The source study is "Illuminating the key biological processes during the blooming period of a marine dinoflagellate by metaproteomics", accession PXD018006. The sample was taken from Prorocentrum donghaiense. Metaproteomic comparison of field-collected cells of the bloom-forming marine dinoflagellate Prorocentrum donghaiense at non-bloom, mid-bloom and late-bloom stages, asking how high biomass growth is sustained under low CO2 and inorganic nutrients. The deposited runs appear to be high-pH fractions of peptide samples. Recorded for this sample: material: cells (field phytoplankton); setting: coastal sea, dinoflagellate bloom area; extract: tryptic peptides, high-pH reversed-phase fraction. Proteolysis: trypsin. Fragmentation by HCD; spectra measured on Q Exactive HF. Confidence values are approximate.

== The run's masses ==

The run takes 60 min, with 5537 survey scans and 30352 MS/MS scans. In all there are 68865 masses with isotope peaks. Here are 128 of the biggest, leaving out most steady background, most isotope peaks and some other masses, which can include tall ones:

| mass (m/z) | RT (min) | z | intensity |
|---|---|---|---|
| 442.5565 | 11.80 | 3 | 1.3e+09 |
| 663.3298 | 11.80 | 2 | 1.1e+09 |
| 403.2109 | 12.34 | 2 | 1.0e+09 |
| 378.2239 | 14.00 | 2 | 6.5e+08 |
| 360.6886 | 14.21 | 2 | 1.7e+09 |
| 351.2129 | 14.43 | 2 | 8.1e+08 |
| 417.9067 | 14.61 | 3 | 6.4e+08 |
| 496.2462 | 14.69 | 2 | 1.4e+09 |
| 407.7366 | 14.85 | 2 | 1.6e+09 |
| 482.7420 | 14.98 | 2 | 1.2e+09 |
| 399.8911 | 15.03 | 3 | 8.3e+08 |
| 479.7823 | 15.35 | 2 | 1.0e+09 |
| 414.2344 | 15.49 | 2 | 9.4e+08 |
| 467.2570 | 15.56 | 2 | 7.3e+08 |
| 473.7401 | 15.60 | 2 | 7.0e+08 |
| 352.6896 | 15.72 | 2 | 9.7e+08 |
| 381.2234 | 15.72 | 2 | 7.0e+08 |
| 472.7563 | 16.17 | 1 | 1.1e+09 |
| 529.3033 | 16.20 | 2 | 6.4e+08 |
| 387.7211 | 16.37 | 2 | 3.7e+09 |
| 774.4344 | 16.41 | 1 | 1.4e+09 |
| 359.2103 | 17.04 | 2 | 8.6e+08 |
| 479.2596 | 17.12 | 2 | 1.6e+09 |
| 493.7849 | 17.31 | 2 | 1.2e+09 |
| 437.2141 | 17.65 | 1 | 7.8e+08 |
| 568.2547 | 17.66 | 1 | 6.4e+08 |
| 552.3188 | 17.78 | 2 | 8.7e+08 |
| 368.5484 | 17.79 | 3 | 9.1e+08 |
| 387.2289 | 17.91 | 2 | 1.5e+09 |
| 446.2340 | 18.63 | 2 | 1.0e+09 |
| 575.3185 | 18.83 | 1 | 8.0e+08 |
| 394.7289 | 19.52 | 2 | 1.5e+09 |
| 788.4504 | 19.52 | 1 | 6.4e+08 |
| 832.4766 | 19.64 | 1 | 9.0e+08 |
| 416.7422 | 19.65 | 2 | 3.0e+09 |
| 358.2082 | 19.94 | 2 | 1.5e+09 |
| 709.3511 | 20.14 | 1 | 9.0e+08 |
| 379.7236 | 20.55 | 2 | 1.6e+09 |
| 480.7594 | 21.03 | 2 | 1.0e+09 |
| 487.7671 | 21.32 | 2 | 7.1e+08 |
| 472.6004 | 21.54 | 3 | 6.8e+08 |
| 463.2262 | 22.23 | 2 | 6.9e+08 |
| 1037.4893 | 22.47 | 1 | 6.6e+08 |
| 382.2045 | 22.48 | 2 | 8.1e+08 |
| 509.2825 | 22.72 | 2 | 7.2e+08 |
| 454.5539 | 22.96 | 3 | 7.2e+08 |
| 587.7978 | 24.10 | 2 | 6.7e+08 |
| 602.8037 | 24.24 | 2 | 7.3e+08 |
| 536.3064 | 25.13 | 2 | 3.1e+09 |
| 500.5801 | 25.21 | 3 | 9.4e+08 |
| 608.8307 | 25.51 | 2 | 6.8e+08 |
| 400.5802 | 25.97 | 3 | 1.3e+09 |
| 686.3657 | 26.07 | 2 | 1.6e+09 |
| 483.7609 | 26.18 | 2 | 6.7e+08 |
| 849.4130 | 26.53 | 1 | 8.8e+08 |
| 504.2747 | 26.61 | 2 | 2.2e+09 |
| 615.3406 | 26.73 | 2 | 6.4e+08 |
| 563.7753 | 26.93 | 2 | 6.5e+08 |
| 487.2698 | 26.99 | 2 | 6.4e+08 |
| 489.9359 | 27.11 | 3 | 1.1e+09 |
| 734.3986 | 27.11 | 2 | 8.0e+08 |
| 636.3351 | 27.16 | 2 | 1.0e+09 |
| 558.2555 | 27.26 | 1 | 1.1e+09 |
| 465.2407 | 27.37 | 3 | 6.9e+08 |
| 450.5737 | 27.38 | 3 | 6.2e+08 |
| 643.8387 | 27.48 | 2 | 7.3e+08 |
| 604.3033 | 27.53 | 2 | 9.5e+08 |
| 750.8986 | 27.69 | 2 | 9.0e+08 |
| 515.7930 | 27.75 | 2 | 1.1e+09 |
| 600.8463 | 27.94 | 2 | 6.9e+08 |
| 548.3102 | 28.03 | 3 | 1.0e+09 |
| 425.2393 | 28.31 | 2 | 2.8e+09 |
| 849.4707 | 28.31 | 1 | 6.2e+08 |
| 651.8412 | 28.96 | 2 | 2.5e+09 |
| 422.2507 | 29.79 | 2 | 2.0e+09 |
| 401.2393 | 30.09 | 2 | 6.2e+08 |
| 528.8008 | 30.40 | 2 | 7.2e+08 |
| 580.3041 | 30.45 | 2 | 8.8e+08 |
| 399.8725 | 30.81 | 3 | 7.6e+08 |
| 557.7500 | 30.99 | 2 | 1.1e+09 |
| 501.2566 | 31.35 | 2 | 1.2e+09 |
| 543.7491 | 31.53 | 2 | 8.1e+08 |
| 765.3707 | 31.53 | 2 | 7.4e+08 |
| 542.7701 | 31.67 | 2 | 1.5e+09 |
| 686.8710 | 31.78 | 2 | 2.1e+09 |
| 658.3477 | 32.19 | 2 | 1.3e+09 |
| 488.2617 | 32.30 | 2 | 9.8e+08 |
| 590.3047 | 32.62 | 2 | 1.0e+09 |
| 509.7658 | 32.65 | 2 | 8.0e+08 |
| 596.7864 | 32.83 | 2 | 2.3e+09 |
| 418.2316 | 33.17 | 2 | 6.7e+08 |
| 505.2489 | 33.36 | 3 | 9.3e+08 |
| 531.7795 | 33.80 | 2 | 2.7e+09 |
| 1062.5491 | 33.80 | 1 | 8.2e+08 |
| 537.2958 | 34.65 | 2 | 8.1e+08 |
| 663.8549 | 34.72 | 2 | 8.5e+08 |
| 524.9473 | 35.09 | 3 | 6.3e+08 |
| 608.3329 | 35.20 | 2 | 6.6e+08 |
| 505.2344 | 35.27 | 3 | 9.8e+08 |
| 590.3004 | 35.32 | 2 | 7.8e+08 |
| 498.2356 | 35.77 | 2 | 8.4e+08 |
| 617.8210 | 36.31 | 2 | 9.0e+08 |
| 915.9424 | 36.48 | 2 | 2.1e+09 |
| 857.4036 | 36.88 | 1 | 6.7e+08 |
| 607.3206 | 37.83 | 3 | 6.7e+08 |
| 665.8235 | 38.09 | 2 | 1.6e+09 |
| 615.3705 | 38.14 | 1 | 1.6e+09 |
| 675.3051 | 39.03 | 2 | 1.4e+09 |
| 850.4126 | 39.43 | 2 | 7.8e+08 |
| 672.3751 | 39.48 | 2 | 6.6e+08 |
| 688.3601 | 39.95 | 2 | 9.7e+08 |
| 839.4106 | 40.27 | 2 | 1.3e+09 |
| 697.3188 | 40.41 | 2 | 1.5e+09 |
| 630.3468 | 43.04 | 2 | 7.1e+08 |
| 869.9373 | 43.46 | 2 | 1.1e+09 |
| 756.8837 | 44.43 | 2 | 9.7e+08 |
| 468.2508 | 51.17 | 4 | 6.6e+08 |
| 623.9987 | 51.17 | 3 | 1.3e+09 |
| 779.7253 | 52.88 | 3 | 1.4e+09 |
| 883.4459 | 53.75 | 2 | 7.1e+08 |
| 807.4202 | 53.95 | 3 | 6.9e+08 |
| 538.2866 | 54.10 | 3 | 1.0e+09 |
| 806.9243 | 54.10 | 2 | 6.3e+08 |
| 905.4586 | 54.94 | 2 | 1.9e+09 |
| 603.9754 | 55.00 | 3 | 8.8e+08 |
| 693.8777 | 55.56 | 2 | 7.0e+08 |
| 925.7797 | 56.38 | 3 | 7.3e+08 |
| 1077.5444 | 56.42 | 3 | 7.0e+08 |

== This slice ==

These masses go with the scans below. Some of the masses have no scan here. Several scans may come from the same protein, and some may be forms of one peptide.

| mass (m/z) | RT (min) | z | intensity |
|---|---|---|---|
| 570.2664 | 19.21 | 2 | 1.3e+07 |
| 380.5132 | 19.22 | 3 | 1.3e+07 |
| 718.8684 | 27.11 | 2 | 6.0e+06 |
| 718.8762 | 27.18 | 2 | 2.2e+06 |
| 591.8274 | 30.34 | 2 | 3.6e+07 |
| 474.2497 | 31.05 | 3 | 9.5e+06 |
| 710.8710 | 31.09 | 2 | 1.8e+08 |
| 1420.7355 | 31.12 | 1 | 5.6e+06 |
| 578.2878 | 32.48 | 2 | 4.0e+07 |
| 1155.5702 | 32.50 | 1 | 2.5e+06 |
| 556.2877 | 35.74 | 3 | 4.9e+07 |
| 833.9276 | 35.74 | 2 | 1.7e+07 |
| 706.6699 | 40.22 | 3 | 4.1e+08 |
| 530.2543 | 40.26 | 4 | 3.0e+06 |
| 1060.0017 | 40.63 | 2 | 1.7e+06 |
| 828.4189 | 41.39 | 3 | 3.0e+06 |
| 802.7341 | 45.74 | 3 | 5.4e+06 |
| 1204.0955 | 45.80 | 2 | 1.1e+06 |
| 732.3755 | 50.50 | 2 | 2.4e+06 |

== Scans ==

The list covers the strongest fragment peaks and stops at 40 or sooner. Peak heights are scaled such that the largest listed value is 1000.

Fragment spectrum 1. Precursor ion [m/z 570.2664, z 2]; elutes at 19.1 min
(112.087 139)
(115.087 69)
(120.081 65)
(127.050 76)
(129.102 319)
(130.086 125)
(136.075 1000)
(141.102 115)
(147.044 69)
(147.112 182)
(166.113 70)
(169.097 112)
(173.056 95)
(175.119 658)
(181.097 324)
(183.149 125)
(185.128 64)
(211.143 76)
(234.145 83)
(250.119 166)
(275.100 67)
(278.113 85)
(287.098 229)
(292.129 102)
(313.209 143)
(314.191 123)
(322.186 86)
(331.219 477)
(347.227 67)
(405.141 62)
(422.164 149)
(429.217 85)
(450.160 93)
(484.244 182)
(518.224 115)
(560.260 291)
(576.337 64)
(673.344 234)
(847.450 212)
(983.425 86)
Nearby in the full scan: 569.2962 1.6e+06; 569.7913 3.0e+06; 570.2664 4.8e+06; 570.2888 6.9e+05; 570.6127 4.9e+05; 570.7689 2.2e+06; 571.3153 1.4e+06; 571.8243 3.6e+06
Candidate peptides:
- GDNYLMDRR	90%
Fragment ions:
(112.087 139) [imm. R-NH3]
(115.087 69) [n/a]
(120.081 65) [n/a]
(127.050 76) [n/a]
(129.102 319) [n/a]
(130.086 125) [n/a]
(136.075 1000) [imm. Y]
(141.102 115) [n/a]
(147.044 69) [n/a]
(147.112 182) [n/a]
(166.113 70) [n/a]
(169.097 112) [n/a]
(173.056 95) [b2]
(175.119 658) [y1]
(181.097 324) [n/a]
(183.149 125) [n/a]
(185.128 64) [n/a]
(211.143 76) [n/a]
(234.145 83) [n/a]
(250.119 166) [NY-CO internal]
(275.100 67) [n/a]
(278.113 85) [NY internal]
(287.098 229) [b3]
(292.129 102) [n/a]
(313.209 143) [y2-H2O]
(314.191 123) [y2-NH3]
(322.186 86) [n/a]
(331.219 477) [y2]
(347.227 67) [n/a]
(405.141 62) [n/a]
(422.164 149) [a4]
(429.217 85) [y3-NH3]
(450.160 93) [b4]
(484.244 182) [y7^2]
(518.224 115) [n/a]
(560.260 291) [y4-NH3]
(576.337 64) [n/a]
(673.344 234) [y5-NH3]
(847.450 212) [n/a]
(983.425 86) [n/a]

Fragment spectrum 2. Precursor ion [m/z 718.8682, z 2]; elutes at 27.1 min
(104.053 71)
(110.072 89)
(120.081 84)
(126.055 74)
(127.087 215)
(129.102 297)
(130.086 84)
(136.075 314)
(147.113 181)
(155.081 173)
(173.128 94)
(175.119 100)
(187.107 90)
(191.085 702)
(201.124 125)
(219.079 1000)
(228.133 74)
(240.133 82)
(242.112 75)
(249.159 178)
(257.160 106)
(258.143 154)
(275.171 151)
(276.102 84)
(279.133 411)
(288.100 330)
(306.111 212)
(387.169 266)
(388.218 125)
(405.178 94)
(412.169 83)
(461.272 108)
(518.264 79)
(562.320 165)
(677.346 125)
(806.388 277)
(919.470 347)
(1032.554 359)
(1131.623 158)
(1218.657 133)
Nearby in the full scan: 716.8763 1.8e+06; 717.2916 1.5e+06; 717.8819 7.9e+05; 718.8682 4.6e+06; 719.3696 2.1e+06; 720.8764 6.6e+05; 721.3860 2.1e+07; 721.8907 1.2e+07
Candidate peptides:
- M(+15.99)ASVLIEDTSVQK	99%
Fragment ions:
(104.053 71) [imm. M]
(110.072 89) [n/a]
(120.081 84) [n/a]
(126.055 74) [n/a]
(127.087 215) [n/a]
(129.102 297) [y1-H2O]
(130.086 84) [y1-NH3]
(136.075 314) [n/a]
(147.113 181) [y1]
(155.081 173) [b2-CH4SO]
(173.128 94) [n/a]
(175.119 100) [n/a]
(187.107 90) [SV internal]
(191.085 702) [a2]
(201.124 125) [n/a]
(219.079 1000) [b2]
(228.133 74) [VQ internal]
(240.133 82) [n/a]
(242.112 75) [b3-CH4SO]
(249.159 178) [n/a]
(257.160 106) [y2-H2O]
(258.143 154) [y2-NH3]
(275.171 151) [y2]
(276.102 84) [n/a]
(279.133 411) [n/a]
(288.100 330) [b3-H2O]
(306.111 212) [b3]
(387.169 266) [b4-H2O]
(388.218 125) [n/a]
(405.178 94) [b4]
(412.169 83) [n/a]
(461.272 108) [y4]
(518.264 79) [b5]
(562.320 165) [y5]
(677.346 125) [y6]
(806.388 277) [y7]
(919.470 347) [y8]
(1032.554 359) [y9]
(1131.623 158) [y10]
(1218.657 133) [y11]

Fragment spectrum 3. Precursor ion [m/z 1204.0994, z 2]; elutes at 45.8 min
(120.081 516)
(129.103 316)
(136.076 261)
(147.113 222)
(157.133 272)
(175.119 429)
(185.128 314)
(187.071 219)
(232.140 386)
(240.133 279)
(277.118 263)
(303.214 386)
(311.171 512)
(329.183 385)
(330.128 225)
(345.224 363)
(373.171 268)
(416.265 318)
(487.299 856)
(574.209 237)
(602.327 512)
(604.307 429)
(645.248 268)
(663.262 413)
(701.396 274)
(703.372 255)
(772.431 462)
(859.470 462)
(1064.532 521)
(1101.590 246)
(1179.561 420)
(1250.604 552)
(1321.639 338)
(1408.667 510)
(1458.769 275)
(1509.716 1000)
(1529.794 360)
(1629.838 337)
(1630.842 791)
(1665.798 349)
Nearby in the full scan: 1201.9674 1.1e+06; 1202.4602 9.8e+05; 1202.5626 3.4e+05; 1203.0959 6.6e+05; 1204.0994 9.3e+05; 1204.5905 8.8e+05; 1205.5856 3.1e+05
Candidate peptides:
- EGFEEAITAENIEIGVVGEDRK isolated at M+2	85%
- EGFEEAITAEN(+0.98)IEIGVVGEDRK isolated at M+1	5%
Fragment ions (first sequence):
(120.081 516) [imm. F]
(129.103 316) [y1-H2O]
(136.076 261) [n/a]
(147.113 222) [y1]
(157.133 272) [n/a]
(175.119 429) [n/a]
(185.128 314) [n/a]
(187.071 219) [b2]
(232.140 386) [n/a]
(240.133 279) [n/a]
(277.118 263) [n/a]
(303.214 386) [y2]
(311.171 512) [n/a]
(329.183 385) [n/a]
(330.128 225) [EEA internal]
(345.224 363) [n/a]
(373.171 268) [n/a]
(416.265 318) [n/a]
(487.299 856) [n/a]
(574.209 237) [b5-H2O]
(602.327 512) [n/a]
(604.307 429) [y5]
(645.248 268) [b6-H2O]
(663.262 413) [b6]
(701.396 274) [n/a]
(703.372 255) [y6]
(772.431 462) [n/a]
(859.470 462) [y8]
(1064.532 521) [n/a]
(1101.590 246) [y10]
(1179.561 420) [n/a]
(1250.604 552) [n/a]
(1321.639 338) [n/a]
(1408.667 510) [n/a]
(1458.769 275) [n/a]
(1509.716 1000) [n/a]
(1529.794 360) [n/a]
(1629.838 337) [y15]
(1630.842 791) [y15 iso1]
(1665.798 349) [n/a]

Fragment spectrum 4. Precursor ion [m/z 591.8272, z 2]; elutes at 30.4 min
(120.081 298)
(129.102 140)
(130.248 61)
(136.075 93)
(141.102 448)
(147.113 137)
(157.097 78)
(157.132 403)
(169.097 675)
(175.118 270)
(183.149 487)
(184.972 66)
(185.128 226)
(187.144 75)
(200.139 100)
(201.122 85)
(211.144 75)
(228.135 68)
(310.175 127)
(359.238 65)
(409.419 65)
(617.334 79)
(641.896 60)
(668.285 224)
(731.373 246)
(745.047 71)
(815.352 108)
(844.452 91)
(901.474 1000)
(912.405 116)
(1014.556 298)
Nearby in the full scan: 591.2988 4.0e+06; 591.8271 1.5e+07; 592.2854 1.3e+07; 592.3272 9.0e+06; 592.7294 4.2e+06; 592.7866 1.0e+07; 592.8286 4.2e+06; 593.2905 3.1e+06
Candidate peptides:
- APIGLNEEALR	99%
Fragment ions:
(120.081 298) [n/a]
(129.102 140) [n/a]
(130.248 61) [n/a]
(136.075 93) [n/a]
(141.102 448) [a2]
(147.113 137) [n/a]
(157.097 78) [n/a]
(157.132 403) [AL-CO internal]
(169.097 675) [b2]
(175.118 270) [y1]
(183.149 487) [PI-CO internal]
(184.972 66) [n/a]
(185.128 226) [AL internal]
(187.144 75) [n/a]
(200.139 100) [LN-CO internal]
(201.122 85) [n/a]
(211.144 75) [PI internal]
(228.135 68) [LN internal]
(310.175 127) [n/a]
(359.238 65) [y3]
(409.419 65) [n/a]
(617.334 79) [y5]
(641.896 60) [n/a]
(668.285 224) [n/a]
(731.373 246) [y6]
(745.047 71) [n/a]
(815.352 108) [n/a]
(844.452 91) [y7]
(901.474 1000) [y8]
(912.405 116) [n/a]
(1014.556 298) [y9]

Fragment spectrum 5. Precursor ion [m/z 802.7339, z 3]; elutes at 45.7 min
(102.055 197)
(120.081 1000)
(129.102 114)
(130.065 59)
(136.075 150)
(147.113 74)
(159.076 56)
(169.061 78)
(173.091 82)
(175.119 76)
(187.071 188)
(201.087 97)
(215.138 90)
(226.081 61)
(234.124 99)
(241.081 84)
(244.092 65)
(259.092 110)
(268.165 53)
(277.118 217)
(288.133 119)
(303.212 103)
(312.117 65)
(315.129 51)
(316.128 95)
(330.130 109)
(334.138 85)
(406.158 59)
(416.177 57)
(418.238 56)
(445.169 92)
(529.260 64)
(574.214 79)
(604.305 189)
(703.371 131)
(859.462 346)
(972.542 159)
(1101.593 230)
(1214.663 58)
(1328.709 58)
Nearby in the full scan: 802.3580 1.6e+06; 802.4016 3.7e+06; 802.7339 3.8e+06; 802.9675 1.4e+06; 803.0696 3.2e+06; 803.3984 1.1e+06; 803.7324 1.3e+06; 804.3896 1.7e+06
Candidate peptides:
- EGFEEAITAENIEIGVVGEDRK isolated at M+1	99%
Fragment ions:
(102.055 197) [a1]
(120.081 1000) [imm. F]
(129.102 114) [y1-H2O]
(130.065 59) [n/a]
(136.075 150) [n/a]
(147.113 74) [y1]
(159.076 56) [a2]
(169.061 78) [b2-H2O]
(173.091 82) [TA internal]
(175.119 76) [n/a]
(187.071 188) [b2]
(201.087 97) [EA internal]
(215.138 90) [IT internal]
(226.081 61) [EN-H2O internal]
(234.124 99) [n/a]
(241.081 84) [EE-H2O internal]
(244.092 65) [EN internal]
(259.092 110) [EE internal]
(268.165 53) [n/a]
(277.118 217) [FE internal]
(288.133 119) [n/a]
(303.212 103) [y2]
(312.117 65) [EEA-H2O internal]
(315.129 51) [AEN internal]
(316.128 95) [b3-H2O]
(330.130 109) [EEA internal]
(334.138 85) [b3]
(406.158 59) [FEE internal]
(416.177 57) [TAEN internal]
(418.238 56) [y3]
(445.169 92) [b4-H2O]
(529.260 64) [n/a]
(574.214 79) [b5-H2O]
(604.305 189) [y5]
(703.371 131) [y6]
(859.462 346) [y8]
(972.542 159) [y9]
(1101.593 230) [y10]
(1214.663 58) [y11]
(1328.709 58) [y12]

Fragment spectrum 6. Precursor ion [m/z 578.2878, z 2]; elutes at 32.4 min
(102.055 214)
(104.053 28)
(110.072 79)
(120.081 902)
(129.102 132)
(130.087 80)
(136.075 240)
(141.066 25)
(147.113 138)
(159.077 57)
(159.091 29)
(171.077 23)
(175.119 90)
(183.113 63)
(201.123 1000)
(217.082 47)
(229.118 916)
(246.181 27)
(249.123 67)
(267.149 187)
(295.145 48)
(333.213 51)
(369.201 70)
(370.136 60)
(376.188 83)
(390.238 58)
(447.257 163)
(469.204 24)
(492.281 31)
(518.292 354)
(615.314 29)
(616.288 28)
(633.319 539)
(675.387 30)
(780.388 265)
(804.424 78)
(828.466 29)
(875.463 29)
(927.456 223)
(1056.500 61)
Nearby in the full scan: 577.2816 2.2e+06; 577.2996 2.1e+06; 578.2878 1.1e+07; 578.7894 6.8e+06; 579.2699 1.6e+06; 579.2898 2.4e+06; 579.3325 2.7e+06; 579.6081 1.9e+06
Candidate peptides:
- VEFFN(+0.98)AGGSVK	99%
Fragment ions:
(102.055 214) [imm. E]
(104.053 28) [n/a]
(110.072 79) [n/a]
(120.081 902) [imm. F]
(129.102 132) [y1-H2O]
(130.087 80) [y1-NH3]
(136.075 240) [n/a]
(141.066 25) [n/a]
(147.113 138) [y1]
(159.077 57) [n/a]
(159.091 29) [n/a]
(171.077 23) [n/a]
(175.119 90) [n/a]
(183.113 63) [n/a]
(201.123 1000) [a2]
(217.082 47) [n/a]
(229.118 916) [b2]
(246.181 27) [y2]
(249.123 67) [n/a]
(267.149 187) [FF-CO internal]
(295.145 48) [FF internal]
(333.213 51) [y3]
(369.201 70) [n/a]
(370.136 60) [n/a]
(376.188 83) [b3]
(390.238 58) [y4]
(447.257 163) [y5]
(469.204 24) [n/a]
(492.281 31) [n/a]
(518.292 354) [y6]
(615.314 29) [y7-H2O]
(616.288 28) [y7-NH3]
(633.319 539) [y7]
(675.387 30) [n/a]
(780.388 265) [y8]
(804.424 78) [n/a]
(828.466 29) [n/a]
(875.463 29) [n/a]
(927.456 223) [y9]
(1056.500 61) [y10]

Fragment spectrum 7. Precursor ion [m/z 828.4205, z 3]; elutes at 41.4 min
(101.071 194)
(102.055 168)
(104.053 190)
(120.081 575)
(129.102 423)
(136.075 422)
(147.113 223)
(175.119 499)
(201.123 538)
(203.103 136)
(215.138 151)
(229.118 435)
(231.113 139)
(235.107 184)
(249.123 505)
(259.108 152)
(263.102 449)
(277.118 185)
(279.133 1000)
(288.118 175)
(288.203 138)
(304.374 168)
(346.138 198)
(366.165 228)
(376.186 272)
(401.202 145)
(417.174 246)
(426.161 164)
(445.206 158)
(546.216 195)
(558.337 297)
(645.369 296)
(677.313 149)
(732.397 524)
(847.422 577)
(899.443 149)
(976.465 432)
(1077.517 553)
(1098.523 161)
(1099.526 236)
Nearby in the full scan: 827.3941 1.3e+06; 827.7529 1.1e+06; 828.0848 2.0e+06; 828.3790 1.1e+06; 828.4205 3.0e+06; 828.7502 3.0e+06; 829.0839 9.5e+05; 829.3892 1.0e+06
Candidate peptides:
- EFSAELIKGESTLTEDSSGNVLR isolated at M+1	90%
Fragment ions:
(101.071 194) [n/a]
(102.055 168) [a1]
(104.053 190) [n/a]
(120.081 575) [imm. F]
(129.102 423) [n/a]
(136.075 422) [n/a]
(147.113 223) [n/a]
(175.119 499) [y1]
(201.123 538) [n/a]
(203.103 136) [n/a]
(215.138 151) [TL internal]
(229.118 435) [n/a]
(231.113 139) [n/a]
(235.107 184) [FS internal]
(249.123 505) [a2]
(259.108 152) [b2-H2O]
(263.102 449) [n/a]
(277.118 185) [b2]
(279.133 1000) [n/a]
(288.118 175) [SAE internal]
(288.203 138) [y2]
(304.374 168) [n/a]
(346.138 198) [b3-H2O]
(366.165 228) [n/a]
(376.186 272) [n/a]
(401.202 145) [SAEL internal]
(417.174 246) [b4-H2O]
(426.161 164) [n/a]
(445.206 158) [n/a]
(546.216 195) [b5-H2O]
(558.337 297) [y5]
(645.369 296) [y6]
(677.313 149) [b6]
(732.397 524) [y7]
(847.422 577) [y8]
(899.443 149) [n/a]
(976.465 432) [y9]
(1077.517 553) [y10]
(1098.523 161) [n/a]
(1099.526 236) [n/a]

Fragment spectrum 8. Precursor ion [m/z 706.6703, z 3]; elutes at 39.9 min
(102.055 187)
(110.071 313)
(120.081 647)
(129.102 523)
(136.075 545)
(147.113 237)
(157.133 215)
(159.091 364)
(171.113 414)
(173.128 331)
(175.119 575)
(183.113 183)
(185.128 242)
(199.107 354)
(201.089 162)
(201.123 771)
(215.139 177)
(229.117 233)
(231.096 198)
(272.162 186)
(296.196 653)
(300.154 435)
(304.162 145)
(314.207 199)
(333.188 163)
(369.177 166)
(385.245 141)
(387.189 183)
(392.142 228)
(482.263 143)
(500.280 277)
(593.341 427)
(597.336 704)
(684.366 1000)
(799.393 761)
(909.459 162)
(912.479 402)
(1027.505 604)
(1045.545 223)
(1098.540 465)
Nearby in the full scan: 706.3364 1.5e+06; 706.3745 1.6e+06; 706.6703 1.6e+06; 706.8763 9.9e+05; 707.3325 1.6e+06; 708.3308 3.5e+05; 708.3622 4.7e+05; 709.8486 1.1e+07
Candidate peptides:
- TPTEAAWDAEDSHIFLSAR isolated at M+1	85%
- something unlisted	15%
Fragment ions:
(102.055 187) [imm. E]
(110.071 313) [imm. H]
(120.081 647) [imm. F]
(129.102 523) [n/a]
(136.075 545) [n/a]
(147.113 237) [n/a]
(157.133 215) [n/a]
(159.091 364) [imm. W]
(171.113 414) [a2]
(173.128 331) [n/a]
(175.119 575) [y1]
(183.113 183) [n/a]
(185.128 242) [n/a]
(199.107 354) [b2]
(201.089 162) [n/a]
(201.123 771) [n/a]
(215.139 177) [n/a]
(229.117 233) [n/a]
(231.096 198) [n/a]
(272.162 186) [a3]
(296.196 653) [n/a]
(300.154 435) [b3]
(304.162 145) [n/a]
(314.207 199) [n/a]
(333.188 163) [y3]
(369.177 166) [n/a]
(385.245 141) [n/a]
(387.189 183) [n/a]
(392.142 228) [n/a]
(482.263 143) [n/a]
(500.280 277) [n/a]
(593.341 427) [y5]
(597.336 704) [n/a]
(684.366 1000) [n/a]
(799.393 761) [n/a]
(909.459 162) [n/a]
(912.479 402) [n/a]
(1027.505 604) [n/a]
(1045.545 223) [y9]
(1098.540 465) [n/a]

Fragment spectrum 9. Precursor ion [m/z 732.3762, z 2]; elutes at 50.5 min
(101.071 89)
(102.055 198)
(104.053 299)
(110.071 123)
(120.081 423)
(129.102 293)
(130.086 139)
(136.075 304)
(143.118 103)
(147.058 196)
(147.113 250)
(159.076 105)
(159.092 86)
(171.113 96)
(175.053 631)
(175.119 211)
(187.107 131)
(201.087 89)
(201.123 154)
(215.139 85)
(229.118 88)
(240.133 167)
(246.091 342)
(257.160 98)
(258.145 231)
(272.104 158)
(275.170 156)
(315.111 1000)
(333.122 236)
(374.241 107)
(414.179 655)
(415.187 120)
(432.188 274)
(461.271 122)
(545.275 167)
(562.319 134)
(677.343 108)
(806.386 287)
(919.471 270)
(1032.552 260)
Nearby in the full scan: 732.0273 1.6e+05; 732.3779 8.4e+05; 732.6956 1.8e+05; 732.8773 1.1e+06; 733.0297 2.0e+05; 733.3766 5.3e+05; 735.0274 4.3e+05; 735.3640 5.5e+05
Relative to scan 2, this peptide measures about 27.02 Da heavier. Shared peaks include that scan's y1, y2, y4, y5, y6, y7, y8 and y9. Moved by the same mass: that scan's b2 to 246.091, b3 to 333.122, b4 to 432.188, b5 to 545.275.
Candidate peptides:
- (+43.01)-MASVLIEDTSVQK	90%
Fragment ions:
(101.071 89) [imm. Q]
(102.055 198) [imm. E]
(104.053 299) [imm. M]
(110.071 123) [n/a]
(120.081 423) [n/a]
(129.102 293) [y1-H2O]
(130.086 139) [y1-NH3]
(136.075 304) [n/a]
(143.118 103) [n/a]
(147.058 196) [a1]
(147.113 250) [y1]
(159.076 105) [AS internal]
(159.092 86) [n/a]
(171.113 96) [n/a]
(175.053 631) [b1]
(175.119 211) [n/a]
(187.107 131) [SV internal]
(201.087 89) [n/a]
(201.123 154) [n/a]
(215.139 85) [n/a]
(229.118 88) [n/a]
(240.133 167) [n/a]
(246.091 342) [b2]
(257.160 98) [y2-H2O]
(258.145 231) [y2-NH3]
(272.104 158) [n/a]
(275.170 156) [y2]
(315.111 1000) [b3-H2O]
(333.122 236) [b3]
(374.241 107) [y3]
(414.179 655) [b4-H2O]
(415.187 120) [n/a]
(432.188 274) [b4]
(461.271 122) [y4]
(545.275 167) [b5]
(562.319 134) [y5]
(677.343 108) [y6]
(806.386 287) [y7]
(919.471 270) [y8]
(1032.552 260) [y9]

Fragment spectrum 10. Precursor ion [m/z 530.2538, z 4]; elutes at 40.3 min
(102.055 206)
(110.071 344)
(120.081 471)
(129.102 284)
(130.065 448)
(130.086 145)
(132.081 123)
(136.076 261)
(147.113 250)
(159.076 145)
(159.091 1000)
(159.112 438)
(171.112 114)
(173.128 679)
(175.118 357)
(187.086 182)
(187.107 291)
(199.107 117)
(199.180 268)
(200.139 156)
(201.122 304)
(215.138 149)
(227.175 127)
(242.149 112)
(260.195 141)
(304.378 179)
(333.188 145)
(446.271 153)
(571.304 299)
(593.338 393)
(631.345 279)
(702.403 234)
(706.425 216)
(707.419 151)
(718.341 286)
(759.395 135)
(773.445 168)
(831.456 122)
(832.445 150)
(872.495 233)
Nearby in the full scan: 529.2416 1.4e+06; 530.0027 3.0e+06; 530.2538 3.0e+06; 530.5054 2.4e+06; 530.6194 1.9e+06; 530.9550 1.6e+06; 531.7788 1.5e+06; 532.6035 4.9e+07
Candidate peptides:
- TPTEAAWDAEDSHIFLSAR isolated at M+1	90%
Fragment ions:
(102.055 206) [imm. E]
(110.071 344) [imm. H]
(120.081 471) [imm. F]
(129.102 284) [n/a]
(130.065 448) [n/a]
(130.086 145) [n/a]
(132.081 123) [n/a]
(136.076 261) [n/a]
(147.113 250) [n/a]
(159.076 145) [n/a]
(159.091 1000) [imm. W]
(159.112 438) [n/a]
(171.112 114) [a2]
(173.128 679) [n/a]
(175.118 357) [y1]
(187.086 182) [n/a]
(187.107 291) [n/a]
(199.107 117) [b2]
(199.180 268) [n/a]
(200.139 156) [n/a]
(201.122 304) [n/a]
(215.138 149) [n/a]
(227.175 127) [n/a]
(242.149 112) [n/a]
(260.195 141) [n/a]
(304.378 179) [n/a]
(333.188 145) [y3]
(446.271 153) [y4]
(571.304 299) [n/a]
(593.338 393) [y5]
(631.345 279) [n/a]
(702.403 234) [n/a]
(706.425 216) [y6]
(707.419 151) [n/a]
(718.341 286) [n/a]
(759.395 135) [n/a]
(773.445 168) [n/a]
(831.456 122) [n/a]
(832.445 150) [n/a]
(872.495 233) [n/a]

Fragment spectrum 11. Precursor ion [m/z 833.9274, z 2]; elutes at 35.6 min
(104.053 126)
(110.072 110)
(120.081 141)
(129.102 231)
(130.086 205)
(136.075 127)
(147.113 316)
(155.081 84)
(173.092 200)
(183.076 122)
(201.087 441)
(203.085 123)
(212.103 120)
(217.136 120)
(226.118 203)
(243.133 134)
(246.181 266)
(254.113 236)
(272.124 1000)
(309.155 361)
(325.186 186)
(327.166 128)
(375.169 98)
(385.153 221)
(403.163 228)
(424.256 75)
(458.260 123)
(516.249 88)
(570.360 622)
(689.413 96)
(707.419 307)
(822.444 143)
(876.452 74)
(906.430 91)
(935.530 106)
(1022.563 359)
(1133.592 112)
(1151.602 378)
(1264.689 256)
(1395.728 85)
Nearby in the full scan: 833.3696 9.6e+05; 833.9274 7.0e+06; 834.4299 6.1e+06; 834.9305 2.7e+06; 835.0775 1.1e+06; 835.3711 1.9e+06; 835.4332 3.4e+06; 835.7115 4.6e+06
Candidate peptides:
- EAAMLESLDHPNIVK	99%
Fragment ions:
(104.053 126) [imm. M]
(110.072 110) [imm. H]
(120.081 141) [n/a]
(129.102 231) [y1-H2O]
(130.086 205) [y1-NH3]
(136.075 127) [n/a]
(147.113 316) [y1]
(155.081 84) [n/a]
(173.092 200) [a2]
(183.076 122) [b2-H2O]
(201.087 441) [b2]
(203.085 123) [AM internal]
(212.103 120) [PN internal]
(217.136 120) [n/a]
(226.118 203) [n/a]
(243.133 134) [LE internal]
(246.181 266) [y2]
(254.113 236) [b3-H2O]
(272.124 1000) [b3]
(309.155 361) [n/a]
(325.186 186) [PNI internal]
(327.166 128) [n/a]
(375.169 98) [a4]
(385.153 221) [b4-H2O]
(403.163 228) [b4]
(424.256 75) [PNIV internal]
(458.260 123) [n/a]
(516.249 88) [b5]
(570.360 622) [y5]
(689.413 96) [n/a]
(707.419 307) [y6]
(822.444 143) [y7]
(876.452 74) [n/a]
(906.430 91) [n/a]
(935.530 106) [y8]
(1022.563 359) [y9]
(1133.592 112) [y10-H2O]
(1151.602 378) [y10]
(1264.689 256) [y11]
(1395.728 85) [y12]

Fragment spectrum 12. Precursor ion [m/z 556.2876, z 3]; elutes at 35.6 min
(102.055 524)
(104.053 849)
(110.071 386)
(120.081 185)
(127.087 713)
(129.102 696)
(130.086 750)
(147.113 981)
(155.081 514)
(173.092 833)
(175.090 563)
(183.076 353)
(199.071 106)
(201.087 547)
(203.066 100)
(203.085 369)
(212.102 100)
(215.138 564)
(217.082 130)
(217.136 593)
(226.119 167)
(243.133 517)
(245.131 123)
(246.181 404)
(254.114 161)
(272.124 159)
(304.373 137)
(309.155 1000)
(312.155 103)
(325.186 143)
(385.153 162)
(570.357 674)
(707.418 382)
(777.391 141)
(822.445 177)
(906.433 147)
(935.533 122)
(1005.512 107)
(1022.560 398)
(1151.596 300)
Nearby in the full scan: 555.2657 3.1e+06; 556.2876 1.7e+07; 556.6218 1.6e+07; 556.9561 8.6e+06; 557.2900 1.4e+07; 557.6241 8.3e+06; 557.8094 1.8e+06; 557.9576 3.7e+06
The same neutral mass as scan 11, at another charge and at about the same time. The peaks in common include scan 11's y1, y2, y5, y6, y7, y8, y9 and y10.
Candidate peptides:
- EAAMLESLDHPNIVK	99%
Fragment ions:
(102.055 524) [a1]
(104.053 849) [imm. M]
(110.071 386) [imm. H]
(120.081 185) [n/a]
(127.087 713) [n/a]
(129.102 696) [y1-H2O]
(130.086 750) [y1-NH3]
(147.113 981) [y1]
(155.081 514) [n/a]
(173.092 833) [a2]
(175.090 563) [AM-CO internal]
(183.076 353) [b2-H2O]
(199.071 106) [ES-H2O internal]
(201.087 547) [b2]
(203.066 100) [n/a]
(203.085 369) [AM internal]
(212.102 100) [PN internal]
(215.138 564) [LE-CO internal]
(217.082 130) [ES internal]
(217.136 593) [ML-CO internal]
(226.119 167) [n/a]
(243.133 517) [LE internal]
(245.131 123) [ML internal]
(246.181 404) [y2]
(254.114 161) [b3-H2O]
(272.124 159) [b3]
(304.373 137) [n/a]
(309.155 1000) [n/a]
(312.155 103) [n/a]
(325.186 143) [PNI internal]
(385.153 162) [b4-H2O]
(570.357 674) [y5]
(707.418 382) [y6]
(777.391 141) [n/a]
(822.445 177) [y7]
(906.433 147) [n/a]
(935.533 122) [y8]
(1005.512 107) [n/a]
(1022.560 398) [y9]
(1151.596 300) [y10]

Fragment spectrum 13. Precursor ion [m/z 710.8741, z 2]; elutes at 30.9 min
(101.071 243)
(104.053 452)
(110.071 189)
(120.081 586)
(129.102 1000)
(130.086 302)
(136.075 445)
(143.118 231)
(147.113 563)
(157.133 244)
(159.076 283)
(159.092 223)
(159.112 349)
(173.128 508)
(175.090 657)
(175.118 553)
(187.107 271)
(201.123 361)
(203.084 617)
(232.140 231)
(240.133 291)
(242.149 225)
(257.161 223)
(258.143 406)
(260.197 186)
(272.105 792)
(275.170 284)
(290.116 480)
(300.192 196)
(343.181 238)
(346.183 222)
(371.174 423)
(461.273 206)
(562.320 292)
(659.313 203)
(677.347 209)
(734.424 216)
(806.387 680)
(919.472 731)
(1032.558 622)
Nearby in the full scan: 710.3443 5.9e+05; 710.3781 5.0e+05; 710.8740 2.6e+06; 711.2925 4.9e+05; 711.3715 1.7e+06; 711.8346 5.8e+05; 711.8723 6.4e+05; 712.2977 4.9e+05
Compared with scan 2, the neutral mass is about 15.99 Da lighter. Recurring here: scan 2's y1, y2, y4, y5, y6, y7, y8 and y9. Moved by the same mass: scan 2's b2 to 203.084, b3 to 290.116.
Candidate peptides:
- MASVLIEDTSVQK	99%
Fragment ions:
(101.071 243) [imm. Q]
(104.053 452) [imm. M]
(110.071 189) [n/a]
(120.081 586) [n/a]
(129.102 1000) [y1-H2O]
(130.086 302) [y1-NH3]
(136.075 445) [n/a]
(143.118 231) [n/a]
(147.113 563) [y1]
(157.133 244) [n/a]
(159.076 283) [AS internal]
(159.092 223) [n/a]
(159.112 349) [SV-CO internal]
(173.128 508) [n/a]
(175.090 657) [a2]
(175.118 553) [n/a]
(187.107 271) [SV internal]
(201.123 361) [n/a]
(203.084 617) [b2]
(232.140 231) [n/a]
(240.133 291) [n/a]
(242.149 225) [n/a]
(257.161 223) [y2-H2O]
(258.143 406) [y2-NH3]
(260.197 186) [n/a]
(272.105 792) [b3-H2O]
(275.170 284) [y2]
(290.116 480) [b3]
(300.192 196) [SVL internal]
(343.181 238) [n/a]
(346.183 222) [n/a]
(371.174 423) [b4-H2O]
(461.273 206) [y4]
(562.320 292) [y5]
(659.313 203) [n/a]
(677.347 209) [y6]
(734.424 216) [n/a]
(806.387 680) [y7]
(919.472 731) [y8]
(1032.558 622) [y9]

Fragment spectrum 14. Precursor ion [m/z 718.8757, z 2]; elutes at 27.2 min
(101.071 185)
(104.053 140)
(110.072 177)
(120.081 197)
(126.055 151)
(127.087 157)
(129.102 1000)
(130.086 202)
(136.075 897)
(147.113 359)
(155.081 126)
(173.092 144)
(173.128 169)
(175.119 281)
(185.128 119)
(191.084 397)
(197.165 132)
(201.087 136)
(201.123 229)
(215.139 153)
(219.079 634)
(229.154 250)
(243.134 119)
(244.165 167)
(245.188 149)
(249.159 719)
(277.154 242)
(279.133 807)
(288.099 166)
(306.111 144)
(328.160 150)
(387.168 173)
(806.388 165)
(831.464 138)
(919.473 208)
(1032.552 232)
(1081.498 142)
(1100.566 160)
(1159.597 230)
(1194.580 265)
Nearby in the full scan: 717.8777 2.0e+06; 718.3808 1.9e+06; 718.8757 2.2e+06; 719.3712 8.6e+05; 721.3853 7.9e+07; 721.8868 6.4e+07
Same precursor as scan 2 and at about the same time. Recurring here: scan 2's b2, b3, y1, y7, y8 and y9.
Candidate peptides:
- M(+15.99)ASVLIEDTSVQK	90%
Fragment ions:
(101.071 185) [imm. Q]
(104.053 140) [imm. M]
(110.072 177) [n/a]
(120.081 197) [n/a]
(126.055 151) [n/a]
(127.087 157) [n/a]
(129.102 1000) [y1-H2O]
(130.086 202) [y1-NH3]
(136.075 897) [n/a]
(147.113 359) [y1]
(155.081 126) [b2-CH4SO]
(173.092 144) [n/a]
(173.128 169) [n/a]
(175.119 281) [n/a]
(185.128 119) [n/a]
(191.084 397) [a2]
(197.165 132) [n/a]
(201.087 136) [n/a]
(201.123 229) [n/a]
(215.139 153) [n/a]
(219.079 634) [b2]
(229.154 250) [n/a]
(243.134 119) [n/a]
(244.165 167) [n/a]
(245.188 149) [n/a]
(249.159 719) [n/a]
(277.154 242) [n/a]
(279.133 807) [n/a]
(288.099 166) [b3-H2O]
(306.111 144) [b3]
(328.160 150) [n/a]
(387.168 173) [b4-H2O]
(806.388 165) [y7]
(831.464 138) [n/a]
(919.473 208) [y8]
(1032.552 232) [y9]
(1081.498 142) [n/a]
(1100.566 160) [n/a]
(1159.597 230) [n/a]
(1194.580 265) [n/a]

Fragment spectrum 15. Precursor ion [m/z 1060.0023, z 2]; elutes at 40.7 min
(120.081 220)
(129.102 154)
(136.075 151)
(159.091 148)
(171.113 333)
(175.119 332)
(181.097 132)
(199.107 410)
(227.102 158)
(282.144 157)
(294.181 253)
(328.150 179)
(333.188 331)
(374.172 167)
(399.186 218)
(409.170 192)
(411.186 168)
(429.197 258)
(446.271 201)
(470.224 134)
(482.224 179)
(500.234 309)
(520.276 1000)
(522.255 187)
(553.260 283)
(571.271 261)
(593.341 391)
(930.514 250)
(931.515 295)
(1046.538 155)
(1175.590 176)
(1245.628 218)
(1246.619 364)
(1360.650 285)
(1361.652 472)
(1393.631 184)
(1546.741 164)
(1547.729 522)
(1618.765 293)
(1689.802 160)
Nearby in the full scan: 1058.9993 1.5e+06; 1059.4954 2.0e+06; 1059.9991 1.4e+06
Candidate peptides:
- TPTEAAWDAEDSHIFLSAR isolated at M+2	99%
Fragment ions:
(120.081 220) [imm. F]
(129.102 154) [n/a]
(136.075 151) [n/a]
(159.091 148) [imm. W]
(171.113 333) [a2]
(175.119 332) [y1]
(181.097 132) [b2-H2O]
(199.107 410) [b2]
(227.102 158) [n/a]
(282.144 157) [b3-H2O]
(294.181 253) [n/a]
(328.150 179) [PTE internal]
(333.188 331) [y3]
(374.172 167) [n/a]
(399.186 218) [PTEA internal]
(409.170 192) [n/a]
(411.186 168) [b4-H2O]
(429.197 258) [b4]
(446.271 201) [y4]
(470.224 134) [PTEAA internal]
(482.224 179) [b5-H2O]
(500.234 309) [b5]
(520.276 1000) [n/a]
(522.255 187) [n/a]
(553.260 283) [b6-H2O]
(571.271 261) [b6]
(593.341 391) [y5]
(930.514 250) [y8]
(931.515 295) [y8 iso1]
(1046.538 155) [n/a]
(1175.590 176) [n/a]
(1245.628 218) [y11]
(1246.619 364) [n/a]
(1360.650 285) [y12]
(1361.652 472) [y12 iso1]
(1393.631 184) [n/a]
(1546.741 164) [n/a]
(1547.729 522) [n/a]
(1618.765 293) [n/a]
(1689.802 160) [n/a]

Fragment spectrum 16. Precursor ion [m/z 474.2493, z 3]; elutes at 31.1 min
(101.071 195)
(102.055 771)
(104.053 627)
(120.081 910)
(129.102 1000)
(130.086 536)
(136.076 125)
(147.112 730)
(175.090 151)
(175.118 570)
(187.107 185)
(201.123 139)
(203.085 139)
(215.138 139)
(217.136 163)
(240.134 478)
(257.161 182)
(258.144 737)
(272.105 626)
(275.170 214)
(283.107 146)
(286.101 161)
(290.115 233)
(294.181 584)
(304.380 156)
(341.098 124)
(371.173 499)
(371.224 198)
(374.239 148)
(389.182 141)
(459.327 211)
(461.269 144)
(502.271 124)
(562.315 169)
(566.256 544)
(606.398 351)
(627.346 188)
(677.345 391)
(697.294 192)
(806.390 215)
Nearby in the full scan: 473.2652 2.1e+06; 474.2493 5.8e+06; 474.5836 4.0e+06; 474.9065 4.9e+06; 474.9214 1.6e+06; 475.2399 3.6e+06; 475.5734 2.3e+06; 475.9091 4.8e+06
Same neutral mass as scan 13, in a different charge state and at about the same time. Shared peaks include scan 13's b2, b3, y1, y2, y4, y5, y6 and y7.
Candidate peptides:
- MASVLIEDTSVQK	99%
Fragment ions:
(101.071 195) [imm. Q]
(102.055 771) [imm. E]
(104.053 627) [imm. M]
(120.081 910) [n/a]
(129.102 1000) [y1-H2O]
(130.086 536) [y1-NH3]
(136.076 125) [n/a]
(147.112 730) [y1]
(175.090 151) [a2]
(175.118 570) [n/a]
(187.107 185) [SV internal]
(201.123 139) [n/a]
(203.085 139) [b2]
(215.138 139) [n/a]
(217.136 163) [n/a]
(240.134 478) [n/a]
(257.161 182) [y2-H2O]
(258.144 737) [y2-NH3]
(272.105 626) [b3-H2O]
(275.170 214) [y2]
(283.107 146) [n/a]
(286.101 161) [n/a]
(290.115 233) [b3]
(294.181 584) [n/a]
(304.380 156) [n/a]
(341.098 124) [n/a]
(371.173 499) [b4-H2O]
(371.224 198) [ASVL internal]
(374.239 148) [y3]
(389.182 141) [b4]
(459.327 211) [n/a]
(461.269 144) [y4]
(502.271 124) [b5]
(562.315 169) [y5]
(566.256 544) [n/a]
(606.398 351) [n/a]
(627.346 188) [n/a]
(677.345 391) [y6]
(697.294 192) [n/a]
(806.390 215) [y7]

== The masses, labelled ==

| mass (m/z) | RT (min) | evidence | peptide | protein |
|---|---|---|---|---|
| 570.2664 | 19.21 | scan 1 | GDNYLMDRR | Protein kinase domain-containing protein (A0ABN9V3S5) |
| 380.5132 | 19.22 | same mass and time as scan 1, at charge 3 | GDNYLMDRR | Protein kinase domain-containing protein (A0ABN9V3S5) |
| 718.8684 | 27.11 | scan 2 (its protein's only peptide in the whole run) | M(+15.99)ASVLIEDTSVQK | Proteasome alpha-type subunits domain-containing protein (A0ABN9R682) (rests on one peptide) |
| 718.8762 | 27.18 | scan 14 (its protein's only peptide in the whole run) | M(+15.99)ASVLIEDTSVQK | Proteasome alpha-type subunits domain-containing protein (A0ABN9R682) (rests on one peptide) |
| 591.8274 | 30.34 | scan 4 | APIGLNEEALR | a variant or close relative of Protein kinase domain-containing protein (A0ABN9V3S5) |
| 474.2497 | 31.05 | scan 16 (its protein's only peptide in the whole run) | MASVLIEDTSVQK | Proteasome alpha-type subunits domain-containing protein (A0ABN9R682) (rests on one peptide) |
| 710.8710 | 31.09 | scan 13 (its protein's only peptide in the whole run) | MASVLIEDTSVQK | Proteasome alpha-type subunits domain-containing protein (A0ABN9R682) (rests on one peptide) |
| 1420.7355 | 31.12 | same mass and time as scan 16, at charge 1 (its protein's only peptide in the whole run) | MASVLIEDTSVQK | Proteasome alpha-type subunits domain-containing protein (A0ABN9R682) (rests on one peptide) |
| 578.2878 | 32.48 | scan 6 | VEFFN(+0.98)AGGSVK | Tryptophan synthase beta chain-like PALP domain-containing protein (A0ABN9SG27) |
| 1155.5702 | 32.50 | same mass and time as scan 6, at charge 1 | VEFFN(+0.98)AGGSVK | Tryptophan synthase beta chain-like PALP domain-containing protein (A0ABN9SG27) |
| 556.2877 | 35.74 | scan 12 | EAAMLESLDHPNIVK | Protein kinase domain-containing protein (A0ABN9V3S5) |
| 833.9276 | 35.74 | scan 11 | EAAMLESLDHPNIVK | Protein kinase domain-containing protein (A0ABN9V3S5) |
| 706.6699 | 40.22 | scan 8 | TPTEAAWDAEDSHIFLSAR isolated at M+1 | Tryptophan synthase beta chain-like PALP domain-containing protein (A0ABN9SG27) |
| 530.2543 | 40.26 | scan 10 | TPTEAAWDAEDSHIFLSAR isolated at M+1 | Tryptophan synthase beta chain-like PALP domain-containing protein (A0ABN9SG27) |
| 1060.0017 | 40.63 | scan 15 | TPTEAAWDAEDSHIFLSAR isolated at M+2 | Tryptophan synthase beta chain-like PALP domain-containing protein (A0ABN9SG27) |
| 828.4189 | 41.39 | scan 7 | EFSAELIKGESTLTEDSSGNVLR isolated at M+1 | a variant or close relative of Protein kinase domain-containing protein (A0ABN9V3S5) |
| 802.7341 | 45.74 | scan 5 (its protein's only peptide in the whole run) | EGFEEAITAENIEIGVVGEDRK isolated at M+1 | Proteasome alpha-type subunits domain-containing protein (A0ABN9R682) (rests on one peptide) |
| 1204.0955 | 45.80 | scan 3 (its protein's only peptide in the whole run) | EGFEEAITAENIEIGVVGEDRK isolated at M+2 | Proteasome alpha-type subunits domain-containing protein (A0ABN9R682) (rests on one peptide) |
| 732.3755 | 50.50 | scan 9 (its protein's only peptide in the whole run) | (+43.01)-MASVLIEDTSVQK | Proteasome alpha-type subunits domain-containing protein (A0ABN9R682) (rests on one peptide) |

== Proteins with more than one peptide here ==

- Scans 1, 4, 7, 11 and 12: 4 peptides of Protein kinase domain-containing protein (PCOR1329_LOCUS54399, A0ABN9V3S5, Prorocentrum cordatum) or of its close relatives.
- Scans 2, 3, 5, 9, 13, 14 and 16: 2 peptides of Proteasome alpha-type subunits domain-containing protein (PCOR1329_LOCUS17979, A0ABN9R682, Prorocentrum cordatum). These scans cover residues 116-128 and 261-282 of its 299 residues.
- Scans 6, 8, 10 and 15: 2 peptides of Tryptophan synthase beta chain-like PALP domain-containing protein (PCOR1329_LOCUS29382, A0ABN9SG27, Prorocentrum cordatum). These scans cover residues 115-125 and 197-215 of its 433 residues.